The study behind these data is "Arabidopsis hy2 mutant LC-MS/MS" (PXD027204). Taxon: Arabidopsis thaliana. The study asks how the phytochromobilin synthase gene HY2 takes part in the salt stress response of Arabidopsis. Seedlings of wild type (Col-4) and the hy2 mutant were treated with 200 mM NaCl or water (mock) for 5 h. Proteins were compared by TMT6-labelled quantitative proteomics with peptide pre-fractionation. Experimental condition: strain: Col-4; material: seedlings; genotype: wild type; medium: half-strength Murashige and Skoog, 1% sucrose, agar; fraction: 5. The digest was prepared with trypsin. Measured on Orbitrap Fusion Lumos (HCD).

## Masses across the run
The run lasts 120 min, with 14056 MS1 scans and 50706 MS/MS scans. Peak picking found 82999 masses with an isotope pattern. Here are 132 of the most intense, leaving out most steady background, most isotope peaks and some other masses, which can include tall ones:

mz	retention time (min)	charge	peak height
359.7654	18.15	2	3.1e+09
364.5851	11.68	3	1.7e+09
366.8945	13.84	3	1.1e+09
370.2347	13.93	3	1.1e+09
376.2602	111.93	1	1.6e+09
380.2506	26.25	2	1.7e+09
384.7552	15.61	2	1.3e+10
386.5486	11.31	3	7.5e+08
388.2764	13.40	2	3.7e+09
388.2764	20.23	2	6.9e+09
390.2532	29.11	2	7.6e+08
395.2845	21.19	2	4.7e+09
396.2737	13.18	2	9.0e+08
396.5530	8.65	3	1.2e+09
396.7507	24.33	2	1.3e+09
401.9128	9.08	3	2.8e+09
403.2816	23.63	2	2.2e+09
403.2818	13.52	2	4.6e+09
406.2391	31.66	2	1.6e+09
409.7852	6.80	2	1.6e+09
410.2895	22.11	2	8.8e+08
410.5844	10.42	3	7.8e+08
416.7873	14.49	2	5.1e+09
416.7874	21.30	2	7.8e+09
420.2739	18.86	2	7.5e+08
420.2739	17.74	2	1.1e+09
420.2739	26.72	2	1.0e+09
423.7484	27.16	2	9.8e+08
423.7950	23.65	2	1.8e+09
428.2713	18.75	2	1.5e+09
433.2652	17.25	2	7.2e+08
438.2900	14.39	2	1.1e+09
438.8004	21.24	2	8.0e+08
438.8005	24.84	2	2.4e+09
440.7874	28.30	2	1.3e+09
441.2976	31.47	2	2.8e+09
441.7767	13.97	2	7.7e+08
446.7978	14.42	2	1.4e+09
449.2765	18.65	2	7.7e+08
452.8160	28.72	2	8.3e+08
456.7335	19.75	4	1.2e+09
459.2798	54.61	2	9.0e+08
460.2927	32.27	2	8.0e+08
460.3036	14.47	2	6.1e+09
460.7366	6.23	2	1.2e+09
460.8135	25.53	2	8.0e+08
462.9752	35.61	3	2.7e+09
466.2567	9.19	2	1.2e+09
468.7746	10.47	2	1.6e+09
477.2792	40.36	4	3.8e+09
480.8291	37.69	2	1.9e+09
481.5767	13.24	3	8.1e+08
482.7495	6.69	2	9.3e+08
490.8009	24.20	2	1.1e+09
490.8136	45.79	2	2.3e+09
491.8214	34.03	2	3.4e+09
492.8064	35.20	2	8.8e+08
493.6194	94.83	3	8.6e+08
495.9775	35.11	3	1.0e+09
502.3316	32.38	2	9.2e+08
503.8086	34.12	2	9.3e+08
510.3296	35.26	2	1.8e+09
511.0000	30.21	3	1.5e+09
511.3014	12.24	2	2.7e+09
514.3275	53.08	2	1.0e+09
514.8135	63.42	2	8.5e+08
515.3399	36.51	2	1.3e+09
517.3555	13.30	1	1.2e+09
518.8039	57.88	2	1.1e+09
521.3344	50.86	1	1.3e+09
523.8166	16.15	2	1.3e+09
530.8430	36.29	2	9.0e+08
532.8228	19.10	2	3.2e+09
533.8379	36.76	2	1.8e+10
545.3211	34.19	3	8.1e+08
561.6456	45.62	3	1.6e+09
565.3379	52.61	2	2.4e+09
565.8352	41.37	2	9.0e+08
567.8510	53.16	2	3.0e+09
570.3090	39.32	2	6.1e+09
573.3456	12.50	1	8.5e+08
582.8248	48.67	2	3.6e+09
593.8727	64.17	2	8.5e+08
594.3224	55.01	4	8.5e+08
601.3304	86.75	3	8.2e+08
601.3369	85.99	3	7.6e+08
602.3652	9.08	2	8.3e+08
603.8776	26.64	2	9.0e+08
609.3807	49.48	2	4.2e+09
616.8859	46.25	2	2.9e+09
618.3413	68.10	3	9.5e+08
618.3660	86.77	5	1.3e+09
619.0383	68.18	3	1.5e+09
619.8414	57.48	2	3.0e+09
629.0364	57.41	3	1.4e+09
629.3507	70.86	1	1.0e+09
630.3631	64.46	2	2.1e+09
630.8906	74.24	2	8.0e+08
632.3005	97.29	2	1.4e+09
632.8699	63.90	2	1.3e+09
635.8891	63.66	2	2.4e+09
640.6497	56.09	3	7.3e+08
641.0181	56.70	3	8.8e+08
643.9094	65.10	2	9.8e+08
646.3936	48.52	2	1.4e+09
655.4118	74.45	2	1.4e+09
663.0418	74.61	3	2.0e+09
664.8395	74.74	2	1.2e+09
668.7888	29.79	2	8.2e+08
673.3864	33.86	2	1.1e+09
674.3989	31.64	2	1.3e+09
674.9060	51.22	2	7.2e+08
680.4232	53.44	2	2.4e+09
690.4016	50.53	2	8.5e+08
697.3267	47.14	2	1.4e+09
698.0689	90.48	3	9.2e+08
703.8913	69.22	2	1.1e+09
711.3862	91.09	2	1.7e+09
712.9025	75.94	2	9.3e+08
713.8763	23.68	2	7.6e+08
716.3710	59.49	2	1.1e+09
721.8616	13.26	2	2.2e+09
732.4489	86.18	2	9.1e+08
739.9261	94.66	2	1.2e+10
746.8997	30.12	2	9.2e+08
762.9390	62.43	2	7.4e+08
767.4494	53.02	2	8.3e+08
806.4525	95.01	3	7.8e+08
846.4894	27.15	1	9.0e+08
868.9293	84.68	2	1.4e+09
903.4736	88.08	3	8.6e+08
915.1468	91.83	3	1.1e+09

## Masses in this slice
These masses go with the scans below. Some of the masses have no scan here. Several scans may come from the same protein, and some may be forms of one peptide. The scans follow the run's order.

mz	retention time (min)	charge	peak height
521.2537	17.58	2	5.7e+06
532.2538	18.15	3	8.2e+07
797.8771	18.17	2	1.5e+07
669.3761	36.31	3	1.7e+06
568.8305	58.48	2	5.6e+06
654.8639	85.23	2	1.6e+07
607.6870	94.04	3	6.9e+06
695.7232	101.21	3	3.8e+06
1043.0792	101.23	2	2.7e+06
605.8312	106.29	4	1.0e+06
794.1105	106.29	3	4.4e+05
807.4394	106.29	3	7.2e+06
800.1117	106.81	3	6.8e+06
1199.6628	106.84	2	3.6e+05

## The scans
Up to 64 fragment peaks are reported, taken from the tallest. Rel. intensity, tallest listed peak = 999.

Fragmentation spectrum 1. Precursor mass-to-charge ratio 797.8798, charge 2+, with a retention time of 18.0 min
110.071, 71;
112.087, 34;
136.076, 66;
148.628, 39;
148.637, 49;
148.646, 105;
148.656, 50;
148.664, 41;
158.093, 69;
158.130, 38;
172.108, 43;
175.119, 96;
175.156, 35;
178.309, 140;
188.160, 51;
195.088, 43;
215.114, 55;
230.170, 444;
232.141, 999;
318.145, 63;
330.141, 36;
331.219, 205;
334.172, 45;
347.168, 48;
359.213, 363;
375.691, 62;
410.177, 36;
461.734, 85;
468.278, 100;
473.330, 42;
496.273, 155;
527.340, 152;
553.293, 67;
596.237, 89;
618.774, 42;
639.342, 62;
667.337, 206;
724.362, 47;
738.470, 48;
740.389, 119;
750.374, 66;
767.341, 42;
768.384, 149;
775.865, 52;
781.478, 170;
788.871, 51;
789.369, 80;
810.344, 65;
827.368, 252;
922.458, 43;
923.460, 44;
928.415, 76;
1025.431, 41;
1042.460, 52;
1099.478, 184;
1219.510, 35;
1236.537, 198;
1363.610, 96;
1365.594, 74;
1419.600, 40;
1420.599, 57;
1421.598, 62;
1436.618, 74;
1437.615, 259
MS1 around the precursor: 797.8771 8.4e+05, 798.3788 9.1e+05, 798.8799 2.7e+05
Annotation: 232.141 [y2], 230.170 [tag ion], 359.213 [b1], 827.368 [y7], 667.337 [b4], 331.219 [a1], 1236.537 [y11], 1099.478 [y10], 496.273 [b2], 768.384 [b5], 740.389 [a5], 468.278 [a2], 1363.610 [b10], 175.119 [y1], 596.237 [int PGYYD], 461.734 [b7^2], 789.369 [prec-NH3^2], 928.415 [y8], 110.071 [imm(H)], 158.093 [y1-NH3], 553.293 [b3], 750.374 [b5-H2O], 136.076 [imm(Y)], 810.344 [y7-NH3], 318.145 [int PGY], 639.342 [a4], 215.114 [y2-NH3], 1042.460 [y9], 788.871 [prec-H2O^2], 347.168 [y3], 923.460 [b7 isotope], 922.458 [b7], 195.088 [int HG], 618.774 [y11^2], 1025.431 [y9-NH3], 330.141 [y3-NH3], 410.177 [int HGNT], 1219.510 [y11-NH3], 112.087 [imm(R-NH3)]
Proposed sequence: [TMT6plex]-EHGNTPGYYDGR
Certainty: confident
Source protein: Ribulose bisphosphate carboxylase small subunit 2B, chloroplastic (RBCS-2B, P10797) (or a close relative)

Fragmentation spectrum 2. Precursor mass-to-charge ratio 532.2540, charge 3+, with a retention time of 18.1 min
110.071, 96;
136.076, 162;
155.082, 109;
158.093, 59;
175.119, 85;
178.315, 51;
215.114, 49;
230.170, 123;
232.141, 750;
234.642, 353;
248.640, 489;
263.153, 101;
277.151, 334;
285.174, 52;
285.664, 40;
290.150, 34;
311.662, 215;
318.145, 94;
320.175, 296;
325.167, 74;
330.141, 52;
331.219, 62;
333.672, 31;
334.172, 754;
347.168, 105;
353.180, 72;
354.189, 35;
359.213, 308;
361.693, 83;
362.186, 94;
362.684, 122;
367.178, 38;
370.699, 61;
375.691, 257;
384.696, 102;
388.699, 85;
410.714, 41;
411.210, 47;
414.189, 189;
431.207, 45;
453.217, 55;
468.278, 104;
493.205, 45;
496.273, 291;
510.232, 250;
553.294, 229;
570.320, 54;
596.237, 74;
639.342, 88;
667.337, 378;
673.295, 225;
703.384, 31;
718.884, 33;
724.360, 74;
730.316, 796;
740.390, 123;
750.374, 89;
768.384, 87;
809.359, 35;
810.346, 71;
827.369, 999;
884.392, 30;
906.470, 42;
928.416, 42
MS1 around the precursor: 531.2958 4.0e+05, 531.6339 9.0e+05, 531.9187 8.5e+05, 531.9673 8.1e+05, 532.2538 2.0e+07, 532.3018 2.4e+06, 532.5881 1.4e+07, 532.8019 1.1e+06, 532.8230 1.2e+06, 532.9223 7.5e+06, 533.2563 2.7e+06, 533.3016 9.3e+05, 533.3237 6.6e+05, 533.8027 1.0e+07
Same neutral mass as scan 1, at another charge and at about the same time. The peaks in common include scan 1's b3, b4, b5, y1, y2, y3, y7 and y8.
Annotation: 827.369 [y7], 730.316 [y6], 334.172 [b4^2], 232.141 [y2], 248.640 [b2^2], 667.337 [b4], 277.151 [b3^2], 359.213 [b1], 496.273 [b2], 375.691 [b5-H2O^2], 510.232 [y4], 553.294 [b3], 673.295 [y5], 414.189 [y7^2], 136.076 [imm(Y)], 740.390 [a5], 230.170 [tag ion], 155.082 [int PG], 347.168 [y3], 468.278 [a2], 384.696 [b5^2], 110.071 [imm(H)], 318.145 [int PGY], 750.374 [b5-H2O], 639.342 [a4], 768.384 [b5], 175.119 [y1], 325.167 [b4-H2O^2], 596.237 [int PGYYD], 810.346 [y7-NH3], 331.219 [a1], 158.093 [y1-NH3], 453.217 [b7-NH3^2], 330.141 [y3-NH3], 215.114 [y2-NH3], 493.205 [y4-NH3], 928.416 [y8], 809.359 [y7-H2O]
Proposed sequence: [TMT6plex]-EHGNTPGYYDGR
Certainty: confident
Source protein: Ribulose bisphosphate carboxylase small subunit 2B, chloroplastic (RBCS-2B, P10797) (or a close relative)

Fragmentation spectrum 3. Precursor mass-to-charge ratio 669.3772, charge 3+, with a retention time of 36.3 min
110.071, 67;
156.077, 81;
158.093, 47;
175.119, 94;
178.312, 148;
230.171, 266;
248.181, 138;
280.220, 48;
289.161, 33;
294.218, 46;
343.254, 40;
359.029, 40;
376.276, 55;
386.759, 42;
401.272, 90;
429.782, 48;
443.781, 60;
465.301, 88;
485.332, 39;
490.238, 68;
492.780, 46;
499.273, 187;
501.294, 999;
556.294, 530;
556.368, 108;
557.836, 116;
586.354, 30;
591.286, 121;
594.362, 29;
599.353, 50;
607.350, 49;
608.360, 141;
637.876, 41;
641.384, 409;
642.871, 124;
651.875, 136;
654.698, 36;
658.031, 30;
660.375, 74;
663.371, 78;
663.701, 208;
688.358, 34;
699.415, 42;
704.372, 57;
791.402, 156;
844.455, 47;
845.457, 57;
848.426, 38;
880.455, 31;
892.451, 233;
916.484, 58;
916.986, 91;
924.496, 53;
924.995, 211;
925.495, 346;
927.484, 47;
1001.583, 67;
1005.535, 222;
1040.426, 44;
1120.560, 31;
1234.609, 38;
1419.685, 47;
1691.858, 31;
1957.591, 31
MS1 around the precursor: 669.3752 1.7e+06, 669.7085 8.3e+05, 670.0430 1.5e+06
Annotation: 501.294 [b5^2], 230.171 [tag ion], 892.451 [y9], 1005.535 [y10], 663.701 [prec-NH3^3], 791.402 [y8], 608.360 [b7^2], 651.875 [b8^2], 642.871 [b8-H2O^2], 591.286 [y6], 557.836 [b6^2], 175.119 [y1], 663.371 [prec-H2O^3], 490.238 [y5], 1001.583 [b5], 443.781 [b4^2], 704.372 [y7], 599.353 [b7-H2O^2], 158.093 [y1-NH3], 1419.685 [y14], 492.780 [b5-NH3^2], 294.218 [b1^2], 699.415 [b9-H2O^2], 386.759 [b3^2], 1234.609 [y12], 289.161 [y3], 1120.560 [y11]
Proposed sequence: [TMT6plex]-K[TMT6plex]ANNDITSITSNGGR
Certainty: probable
Source protein: Ribulose bisphosphate carboxylase small subunit 2B, chloroplastic (RBCS-2B, P10797) (or a close relative)

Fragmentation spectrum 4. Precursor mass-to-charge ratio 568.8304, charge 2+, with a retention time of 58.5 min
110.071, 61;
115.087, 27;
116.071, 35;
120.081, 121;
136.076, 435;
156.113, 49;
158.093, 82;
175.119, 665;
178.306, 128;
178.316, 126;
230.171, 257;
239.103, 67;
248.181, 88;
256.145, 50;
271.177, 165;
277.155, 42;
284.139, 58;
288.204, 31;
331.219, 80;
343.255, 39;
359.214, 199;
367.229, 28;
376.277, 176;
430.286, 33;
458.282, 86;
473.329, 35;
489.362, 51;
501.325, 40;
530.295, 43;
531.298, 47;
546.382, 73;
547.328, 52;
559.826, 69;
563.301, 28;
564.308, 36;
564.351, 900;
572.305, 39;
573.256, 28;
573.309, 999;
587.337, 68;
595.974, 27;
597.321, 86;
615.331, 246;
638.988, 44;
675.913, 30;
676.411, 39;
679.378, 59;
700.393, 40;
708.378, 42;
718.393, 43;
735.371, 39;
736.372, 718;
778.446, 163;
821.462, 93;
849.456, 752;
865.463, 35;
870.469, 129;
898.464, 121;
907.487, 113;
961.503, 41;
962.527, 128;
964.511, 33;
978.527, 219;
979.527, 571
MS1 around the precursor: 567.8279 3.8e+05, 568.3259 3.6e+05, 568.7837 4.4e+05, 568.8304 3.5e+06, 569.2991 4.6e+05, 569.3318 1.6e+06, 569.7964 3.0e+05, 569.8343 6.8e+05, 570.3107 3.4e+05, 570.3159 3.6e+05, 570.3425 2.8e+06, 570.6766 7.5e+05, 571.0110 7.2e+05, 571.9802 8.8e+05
Annotation: 573.309 [b3], 564.351 [y4], 849.456 [b5], 736.372 [b4], 175.119 [y1], 136.076 [imm(Y)], 230.171 [tag ion], 359.214 [b1], 271.177 [y2-NH3], 778.446 [y6], 821.462 [a5], 458.282 [b2], 158.093 [y1-NH3], 331.219 [a1], 559.826 [prec-H2O^2], 679.378 [y5], 547.328 [y4-NH3], 708.378 [a4], 277.155 [int YL], 430.286 [a2], 288.204 [y2]
Proposed sequence: [TMT6plex]-EVDYLLR
Certainty: possible
Also possible: [TMT6plex]-EVDYLIR (possible)
I/L variants: identical fragment masses.
Source protein: Ribulose bisphosphate carboxylase small subunit 2B, chloroplastic (RBCS-2B, P10797) (or a close relative)

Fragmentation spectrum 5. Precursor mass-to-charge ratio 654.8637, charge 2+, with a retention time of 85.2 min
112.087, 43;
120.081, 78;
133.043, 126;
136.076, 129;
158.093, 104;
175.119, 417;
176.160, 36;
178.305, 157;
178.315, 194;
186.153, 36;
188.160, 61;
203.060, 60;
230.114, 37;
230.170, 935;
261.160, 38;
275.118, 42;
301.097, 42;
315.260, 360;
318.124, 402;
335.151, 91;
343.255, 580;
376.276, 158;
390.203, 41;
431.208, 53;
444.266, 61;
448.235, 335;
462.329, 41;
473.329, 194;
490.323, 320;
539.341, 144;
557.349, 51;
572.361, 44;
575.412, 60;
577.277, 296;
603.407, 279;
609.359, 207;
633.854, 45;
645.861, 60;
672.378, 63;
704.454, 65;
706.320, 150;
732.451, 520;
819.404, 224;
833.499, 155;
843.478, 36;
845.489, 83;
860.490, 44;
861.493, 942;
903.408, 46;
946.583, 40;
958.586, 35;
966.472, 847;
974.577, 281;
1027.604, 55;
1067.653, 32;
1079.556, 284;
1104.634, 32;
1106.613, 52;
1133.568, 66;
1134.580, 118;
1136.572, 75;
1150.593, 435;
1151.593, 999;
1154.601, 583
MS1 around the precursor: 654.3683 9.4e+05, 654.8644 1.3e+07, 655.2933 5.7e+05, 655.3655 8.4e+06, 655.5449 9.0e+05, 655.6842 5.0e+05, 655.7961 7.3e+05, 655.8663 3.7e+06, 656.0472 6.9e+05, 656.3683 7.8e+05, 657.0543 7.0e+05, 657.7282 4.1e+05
Annotation: 861.493 [b5], 230.170 [tag ion], 966.472 [y7], 343.255 [b1], 732.451 [b4], 175.119 [y1], 318.124 [y2-NH3], 315.260 [a1], 448.235 [y3], 490.323 [b2], 577.277 [y4], 974.577 [b6], 603.407 [b3], 819.404 [y6], 833.499 [a5], 706.320 [y5], 133.043 [imm(C(cam))], 158.093 [y1-NH3], 335.151 [y2], 120.081 [imm(F)], 704.454 [a4], 575.412 [a3], 645.861 [prec-H2O^2], 431.208 [y3-NH3], 112.087 [imm(R-NH3)], 390.203 [int FIE], 462.329 [a2], 946.583 [a6], 261.160 [int FI], 843.478 [b5-H2O]
Proposed sequence: [TMT6plex]-LFIEEIC[Carbamidomethyl]R
Certainty: confident
Source protein: UDP-glucose 4-epimerase 5 (UGE5, Q9SN58) (or a close relative)

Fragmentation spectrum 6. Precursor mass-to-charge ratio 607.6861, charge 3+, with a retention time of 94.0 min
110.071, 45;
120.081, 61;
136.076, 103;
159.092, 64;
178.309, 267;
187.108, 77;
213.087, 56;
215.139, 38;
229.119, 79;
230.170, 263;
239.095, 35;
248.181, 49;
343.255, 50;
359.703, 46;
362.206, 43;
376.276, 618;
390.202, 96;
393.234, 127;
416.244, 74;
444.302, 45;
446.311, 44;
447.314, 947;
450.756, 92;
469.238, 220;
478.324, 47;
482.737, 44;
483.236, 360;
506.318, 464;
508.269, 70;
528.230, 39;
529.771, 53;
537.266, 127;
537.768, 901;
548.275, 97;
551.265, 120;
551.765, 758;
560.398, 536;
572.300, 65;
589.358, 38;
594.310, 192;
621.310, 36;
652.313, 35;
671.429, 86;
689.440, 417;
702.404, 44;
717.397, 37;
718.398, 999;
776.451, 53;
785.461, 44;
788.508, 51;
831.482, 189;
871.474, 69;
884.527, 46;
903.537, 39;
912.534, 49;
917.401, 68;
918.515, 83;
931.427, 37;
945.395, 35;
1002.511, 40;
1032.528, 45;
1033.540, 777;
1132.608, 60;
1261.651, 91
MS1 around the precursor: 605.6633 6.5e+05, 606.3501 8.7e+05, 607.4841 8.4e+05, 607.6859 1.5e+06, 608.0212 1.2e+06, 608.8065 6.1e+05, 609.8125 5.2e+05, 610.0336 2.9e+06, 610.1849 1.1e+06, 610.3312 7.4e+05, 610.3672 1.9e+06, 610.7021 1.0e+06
Annotation: 718.398 [b4], 447.314 [y2], 1033.540 [b7], 376.276 [y1], 560.398 [y3], 506.318 [b2], 689.440 [y4], 230.170 [tag ion], 831.482 [b5], 393.234 [b1], 136.076 [imm(Y)], 1261.651 [b9], 671.429 [y4-H2O], 918.515 [b6], 229.119 [int DL], 1132.608 [b8], 213.087 [int PD], 788.508 [y5], 478.324 [a2], 528.230 [int PDLSD], 903.537 [y6]
Proposed sequence: [TMT6plex]-YLPDLSDVELAK[TMT6plex]
Certainty: confident
Source protein: Ribulose bisphosphate carboxylase small subunit 2B, chloroplastic (RBCS-2B, P10797) (or a close relative)

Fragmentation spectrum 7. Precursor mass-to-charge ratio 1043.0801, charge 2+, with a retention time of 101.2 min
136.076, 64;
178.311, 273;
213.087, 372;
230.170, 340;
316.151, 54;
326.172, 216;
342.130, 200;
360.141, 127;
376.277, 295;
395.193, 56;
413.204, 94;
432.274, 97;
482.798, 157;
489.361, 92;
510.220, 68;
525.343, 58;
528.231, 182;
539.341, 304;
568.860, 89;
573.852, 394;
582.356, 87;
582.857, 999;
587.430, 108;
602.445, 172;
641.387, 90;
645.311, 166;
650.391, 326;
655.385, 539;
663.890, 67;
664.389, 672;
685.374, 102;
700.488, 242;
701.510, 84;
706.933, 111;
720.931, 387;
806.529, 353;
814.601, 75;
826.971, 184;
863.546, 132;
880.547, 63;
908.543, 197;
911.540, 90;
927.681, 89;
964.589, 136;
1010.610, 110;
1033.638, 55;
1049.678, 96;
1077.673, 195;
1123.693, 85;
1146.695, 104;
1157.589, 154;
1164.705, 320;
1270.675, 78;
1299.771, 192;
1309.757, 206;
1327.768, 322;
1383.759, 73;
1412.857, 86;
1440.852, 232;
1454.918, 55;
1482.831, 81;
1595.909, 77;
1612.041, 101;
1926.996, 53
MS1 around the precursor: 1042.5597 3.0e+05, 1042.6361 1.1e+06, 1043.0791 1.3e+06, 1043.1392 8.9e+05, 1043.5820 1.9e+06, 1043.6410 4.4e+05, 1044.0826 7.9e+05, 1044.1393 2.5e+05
Annotation: 664.389 [b7^2], 655.385 [b7-H2O^2], 720.931 [b8^2], 230.170 [tag ion], 1327.768 [b7], 1164.705 [b6], 1440.852 [b8], 326.172 [int LPD], 1309.757 [b7-H2O], 1077.673 [b5], 1299.771 [a7], 826.971 [b10^2], 528.231 [int PDLSD], 645.311 [y6], 964.589 [b4], 863.546 [b3], 587.430 [b1], 1146.695 [b6-H2O], 1049.678 [a5], 413.204 [int PDLS], 1412.857 [a8], 136.076 [imm(Y)], 316.151 [int DLS]
Proposed sequence: [TMT6plex]-K[TMT6plex]FETLSYLPDLSDV
Certainty: confident
Source protein: Ribulose bisphosphate carboxylase small subunit 2B, chloroplastic (RBCS-2B, P10797) (or a close relative)

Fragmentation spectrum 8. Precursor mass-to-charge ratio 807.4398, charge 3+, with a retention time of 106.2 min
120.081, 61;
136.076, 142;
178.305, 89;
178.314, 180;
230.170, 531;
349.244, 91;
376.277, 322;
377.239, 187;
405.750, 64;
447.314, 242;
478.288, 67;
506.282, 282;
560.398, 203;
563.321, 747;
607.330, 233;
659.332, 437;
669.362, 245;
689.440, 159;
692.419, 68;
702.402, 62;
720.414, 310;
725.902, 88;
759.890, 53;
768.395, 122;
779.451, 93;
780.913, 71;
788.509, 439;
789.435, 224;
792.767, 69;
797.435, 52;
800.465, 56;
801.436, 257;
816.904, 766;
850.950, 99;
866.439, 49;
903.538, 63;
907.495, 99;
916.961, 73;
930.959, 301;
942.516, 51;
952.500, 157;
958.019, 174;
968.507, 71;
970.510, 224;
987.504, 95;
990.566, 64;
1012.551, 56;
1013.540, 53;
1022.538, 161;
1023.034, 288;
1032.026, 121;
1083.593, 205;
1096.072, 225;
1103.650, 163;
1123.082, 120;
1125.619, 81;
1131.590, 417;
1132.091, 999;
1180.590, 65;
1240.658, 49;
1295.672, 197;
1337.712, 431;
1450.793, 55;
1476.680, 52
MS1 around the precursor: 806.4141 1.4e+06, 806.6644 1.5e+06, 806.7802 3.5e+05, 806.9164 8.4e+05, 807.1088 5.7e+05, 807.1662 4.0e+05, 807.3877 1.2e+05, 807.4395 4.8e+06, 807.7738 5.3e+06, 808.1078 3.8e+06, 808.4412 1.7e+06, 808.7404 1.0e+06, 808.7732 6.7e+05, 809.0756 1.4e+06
Annotation: none made
Proposed sequence: unassigned

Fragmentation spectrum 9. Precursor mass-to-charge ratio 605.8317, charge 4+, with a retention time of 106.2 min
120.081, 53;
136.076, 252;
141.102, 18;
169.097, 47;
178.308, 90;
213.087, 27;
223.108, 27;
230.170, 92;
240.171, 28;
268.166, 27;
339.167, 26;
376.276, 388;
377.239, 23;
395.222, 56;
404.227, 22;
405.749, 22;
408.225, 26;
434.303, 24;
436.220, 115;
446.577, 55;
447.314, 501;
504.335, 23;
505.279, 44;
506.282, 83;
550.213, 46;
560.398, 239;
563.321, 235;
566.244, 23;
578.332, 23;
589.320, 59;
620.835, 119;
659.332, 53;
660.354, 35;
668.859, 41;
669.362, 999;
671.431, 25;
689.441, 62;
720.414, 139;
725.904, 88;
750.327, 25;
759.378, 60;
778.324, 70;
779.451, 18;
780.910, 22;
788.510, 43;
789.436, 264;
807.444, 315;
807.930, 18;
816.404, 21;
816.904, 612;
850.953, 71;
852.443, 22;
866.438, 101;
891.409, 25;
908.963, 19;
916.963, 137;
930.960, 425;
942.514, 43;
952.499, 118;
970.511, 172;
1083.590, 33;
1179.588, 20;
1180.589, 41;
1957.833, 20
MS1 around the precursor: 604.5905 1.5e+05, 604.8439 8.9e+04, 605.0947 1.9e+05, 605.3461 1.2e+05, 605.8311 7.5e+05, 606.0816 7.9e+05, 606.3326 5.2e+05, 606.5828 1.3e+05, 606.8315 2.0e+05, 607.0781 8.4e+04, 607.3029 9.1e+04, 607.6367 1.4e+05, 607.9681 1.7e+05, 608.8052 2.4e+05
Relative to scan 6, this peptide measures about 599.26 Da heavier. Shared peaks include scan 6's y1, y2, y3, y4 and y5.
Annotation: 669.362 [y10^2], 447.314 [y2], 376.276 [y1], 807.444 [b5], 789.436 [b5-H2O], 136.076 [imm(Y)], 560.398 [y3], 563.321 [y8^2], 970.511 [b6], 720.414 [b4], 620.835 [y9^2], 952.499 [b6-H2O], 230.170 [tag ion], 725.904 [y11^2], 506.282 [b2], 850.953 [y13^2], 689.441 [y4], 589.320 [b3-H2O], 120.081 [imm(F)], 550.213 [int PDLSD[Cation:Na]], 942.514 [a6], 788.510 [y5], 660.354 [y10-H2O^2], 1083.590 [b7], 213.087 [int PD], 671.431 [y4-H2O], 377.239 [b1], 779.451 [a5]
Proposed sequence: [TMT6plex]-FETLSYLPDLSDVELAK[TMT6plex] with a sodium ion in place of a proton (+21.982 Da) (unlocalised)
Certainty: probable
Source protein: Ribulose bisphosphate carboxylase small subunit 2B, chloroplastic (RBCS-2B, P10797) (or a close relative)

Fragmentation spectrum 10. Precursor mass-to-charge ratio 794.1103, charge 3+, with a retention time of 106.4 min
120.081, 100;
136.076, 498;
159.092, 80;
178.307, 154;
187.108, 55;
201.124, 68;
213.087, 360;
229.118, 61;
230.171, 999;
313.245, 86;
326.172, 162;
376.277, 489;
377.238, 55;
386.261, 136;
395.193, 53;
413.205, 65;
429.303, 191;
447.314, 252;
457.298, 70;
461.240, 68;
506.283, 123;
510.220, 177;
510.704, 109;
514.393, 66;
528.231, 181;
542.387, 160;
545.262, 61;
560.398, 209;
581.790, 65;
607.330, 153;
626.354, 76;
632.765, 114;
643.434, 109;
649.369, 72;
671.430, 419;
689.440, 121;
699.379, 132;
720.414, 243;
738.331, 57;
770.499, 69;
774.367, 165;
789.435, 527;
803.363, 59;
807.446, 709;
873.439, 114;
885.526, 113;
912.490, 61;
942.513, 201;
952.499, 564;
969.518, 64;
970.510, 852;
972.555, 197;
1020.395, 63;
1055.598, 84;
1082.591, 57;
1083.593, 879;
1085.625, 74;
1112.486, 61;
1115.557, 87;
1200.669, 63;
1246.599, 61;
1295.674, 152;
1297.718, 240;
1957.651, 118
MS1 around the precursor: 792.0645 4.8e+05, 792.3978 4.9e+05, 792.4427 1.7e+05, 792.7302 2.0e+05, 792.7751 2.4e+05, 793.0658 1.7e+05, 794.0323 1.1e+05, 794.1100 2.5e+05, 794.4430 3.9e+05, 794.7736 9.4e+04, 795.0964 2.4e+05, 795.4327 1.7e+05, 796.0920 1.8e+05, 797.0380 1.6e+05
Annotation: 230.171 [tag ion], 1083.593 [b7], 970.510 [b6], 807.446 [b5], 952.499 [b6-H2O], 789.435 [b5-H2O], 136.076 [imm(Y)], 376.277 [y1], 671.430 [y4-H2O], 213.087 [int PD], 447.314 [y2], 720.414 [b4], 1297.718 [y10], 560.398 [y3], 942.513 [a6], 972.555 [y7], 429.303 [y2-H2O], 510.220 [int PDLSD[Dehydrated]], 326.172 [int LPD], 542.387 [y3-H2O], 607.330 [b3], 1295.674 [b9], 506.283 [b2], 689.440 [y4], 885.526 [y6], 120.081 [imm(F)], 1055.598 [a7], 649.369 [y10^2], 770.499 [y5-H2O], 201.124 [int LS], 461.240 [int SYLP], 413.205 [int PDLS], 1200.669 [y9], 229.118 [int DL], 377.238 [b1]
Proposed sequence: [TMT6plex]-FETLSYLPDLSD[Dehydrated]VELAK[TMT6plex]
Certainty: possible
Also possible: [TMT6plex]-FETLSYLPDLSDVE[Dehydrated]LAK[TMT6plex] (unlikely)
The fragments leave the site open.
Source protein: Ribulose bisphosphate carboxylase small subunit 2B, chloroplastic (RBCS-2B, P10797) (or a close relative)

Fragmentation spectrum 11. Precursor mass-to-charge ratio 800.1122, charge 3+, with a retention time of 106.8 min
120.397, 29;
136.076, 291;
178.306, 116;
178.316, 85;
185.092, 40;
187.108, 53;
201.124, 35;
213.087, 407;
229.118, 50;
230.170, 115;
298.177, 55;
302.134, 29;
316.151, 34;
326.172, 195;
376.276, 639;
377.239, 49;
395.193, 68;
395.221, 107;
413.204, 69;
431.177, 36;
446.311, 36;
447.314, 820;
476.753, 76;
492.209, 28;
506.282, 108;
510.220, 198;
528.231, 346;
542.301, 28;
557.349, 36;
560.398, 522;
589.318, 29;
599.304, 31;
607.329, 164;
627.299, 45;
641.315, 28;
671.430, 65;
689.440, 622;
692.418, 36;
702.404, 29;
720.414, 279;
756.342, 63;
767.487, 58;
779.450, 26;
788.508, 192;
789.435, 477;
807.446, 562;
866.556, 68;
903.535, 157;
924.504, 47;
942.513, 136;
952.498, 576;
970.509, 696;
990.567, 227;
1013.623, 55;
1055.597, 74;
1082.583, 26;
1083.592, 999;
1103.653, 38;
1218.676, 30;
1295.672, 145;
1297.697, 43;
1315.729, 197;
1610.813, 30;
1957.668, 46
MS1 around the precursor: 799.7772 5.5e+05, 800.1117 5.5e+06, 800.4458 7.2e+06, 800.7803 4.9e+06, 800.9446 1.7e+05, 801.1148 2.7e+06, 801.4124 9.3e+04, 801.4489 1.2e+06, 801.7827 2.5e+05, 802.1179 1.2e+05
Against scan 9, this peptide measures about 21.98 Da lighter. Recurring here: scan 9's b5, b6, b7, y1, y2, y3, y4 and y5.
Annotation: 1083.592 [b7], 447.314 [y2], 970.509 [b6], 376.276 [y1], 689.440 [y4], 952.498 [b6-H2O], 807.446 [b5], 560.398 [y3], 789.435 [b5-H2O], 213.087 [int PD], 528.231 [int PDLSD], 136.076 [imm(Y)], 720.414 [b4], 990.567 [y7], 1315.729 [y10], 326.172 [int LPD], 788.508 [y5], 607.329 [b3], 903.535 [y6], 1295.672 [b9], 942.513 [a6], 230.170 [tag ion], 506.282 [b2], 1055.597 [a7], 413.204 [int PDLS], 671.430 [y4-H2O], 229.118 [int DL], 377.239 [b1], 627.299 [int PDLSDV], 185.092 [int PD-CO], 1103.653 [y8], 431.177 [int DLSD], 692.418 [a4], 201.124 [int LS], 316.151 [int DLS], 1218.676 [y9], 1610.813 [b12], 589.318 [b3-H2O], 302.134 [int SDV], 702.404 [b4-H2O], 779.450 [a5]
Proposed sequence: [TMT6plex]-FETLSYLPDLSDVELAK[TMT6plex]
Certainty: confident
Source protein: Ribulose bisphosphate carboxylase small subunit 2B, chloroplastic (RBCS-2B, P10797) (or a close relative)

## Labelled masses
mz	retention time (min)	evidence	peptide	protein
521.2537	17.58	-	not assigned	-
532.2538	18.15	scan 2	[TMT6plex]-EHGNTPGYYDGR	RBCS-2B (or a close relative)
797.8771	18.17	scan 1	[TMT6plex]-EHGNTPGYYDGR	RBCS-2B (or a close relative)
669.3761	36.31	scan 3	[TMT6plex]-K[TMT6plex]ANNDITSITSNGGR	RBCS-2B (or a close relative)
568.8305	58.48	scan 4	[TMT6plex]-EVDYLLR (I or L uncertain)	RBCS-2B (or a close relative)
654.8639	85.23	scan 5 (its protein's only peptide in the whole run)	[TMT6plex]-LFIEEIC[Carbamidomethyl]R	UGE5 (or a close relative) (rests on one peptide)
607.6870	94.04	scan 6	[TMT6plex]-YLPDLSDVELAK[TMT6plex]	RBCS-2B (or a close relative)
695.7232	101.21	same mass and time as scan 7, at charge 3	[TMT6plex]-K[TMT6plex]FETLSYLPDLSDV	RBCS-2B (or a close relative)
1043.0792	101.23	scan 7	[TMT6plex]-K[TMT6plex]FETLSYLPDLSDV	RBCS-2B (or a close relative)
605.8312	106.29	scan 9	[TMT6plex]-FETLSYLPDLSDVELAK[TMT6plex] with a sodium ion in place of a proton (+21.982 Da) (unlocalised)	RBCS-2B (or a close relative)
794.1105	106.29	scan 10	[TMT6plex]-FETLSYLPDLSD[Dehydrated]VELAK[TMT6plex] (site uncertain)	RBCS-2B (or a close relative)
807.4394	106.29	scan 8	not assigned	-
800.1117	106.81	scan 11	[TMT6plex]-FETLSYLPDLSDVELAK[TMT6plex]	RBCS-2B (or a close relative)
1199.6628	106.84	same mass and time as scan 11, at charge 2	[TMT6plex]-FETLSYLPDLSDVELAK[TMT6plex]	RBCS-2B (or a close relative)

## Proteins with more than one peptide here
- Scans 1, 2, 3, 4, 6, 7, 9, 10 and 11: 6 peptides of Ribulose bisphosphate carboxylase small subunit 2B, chloroplastic (RBCS-2B, P10797). These scans cover residues 38-52, 66-90 and 109-120 of its 181 residues. Each could also come from a close relative.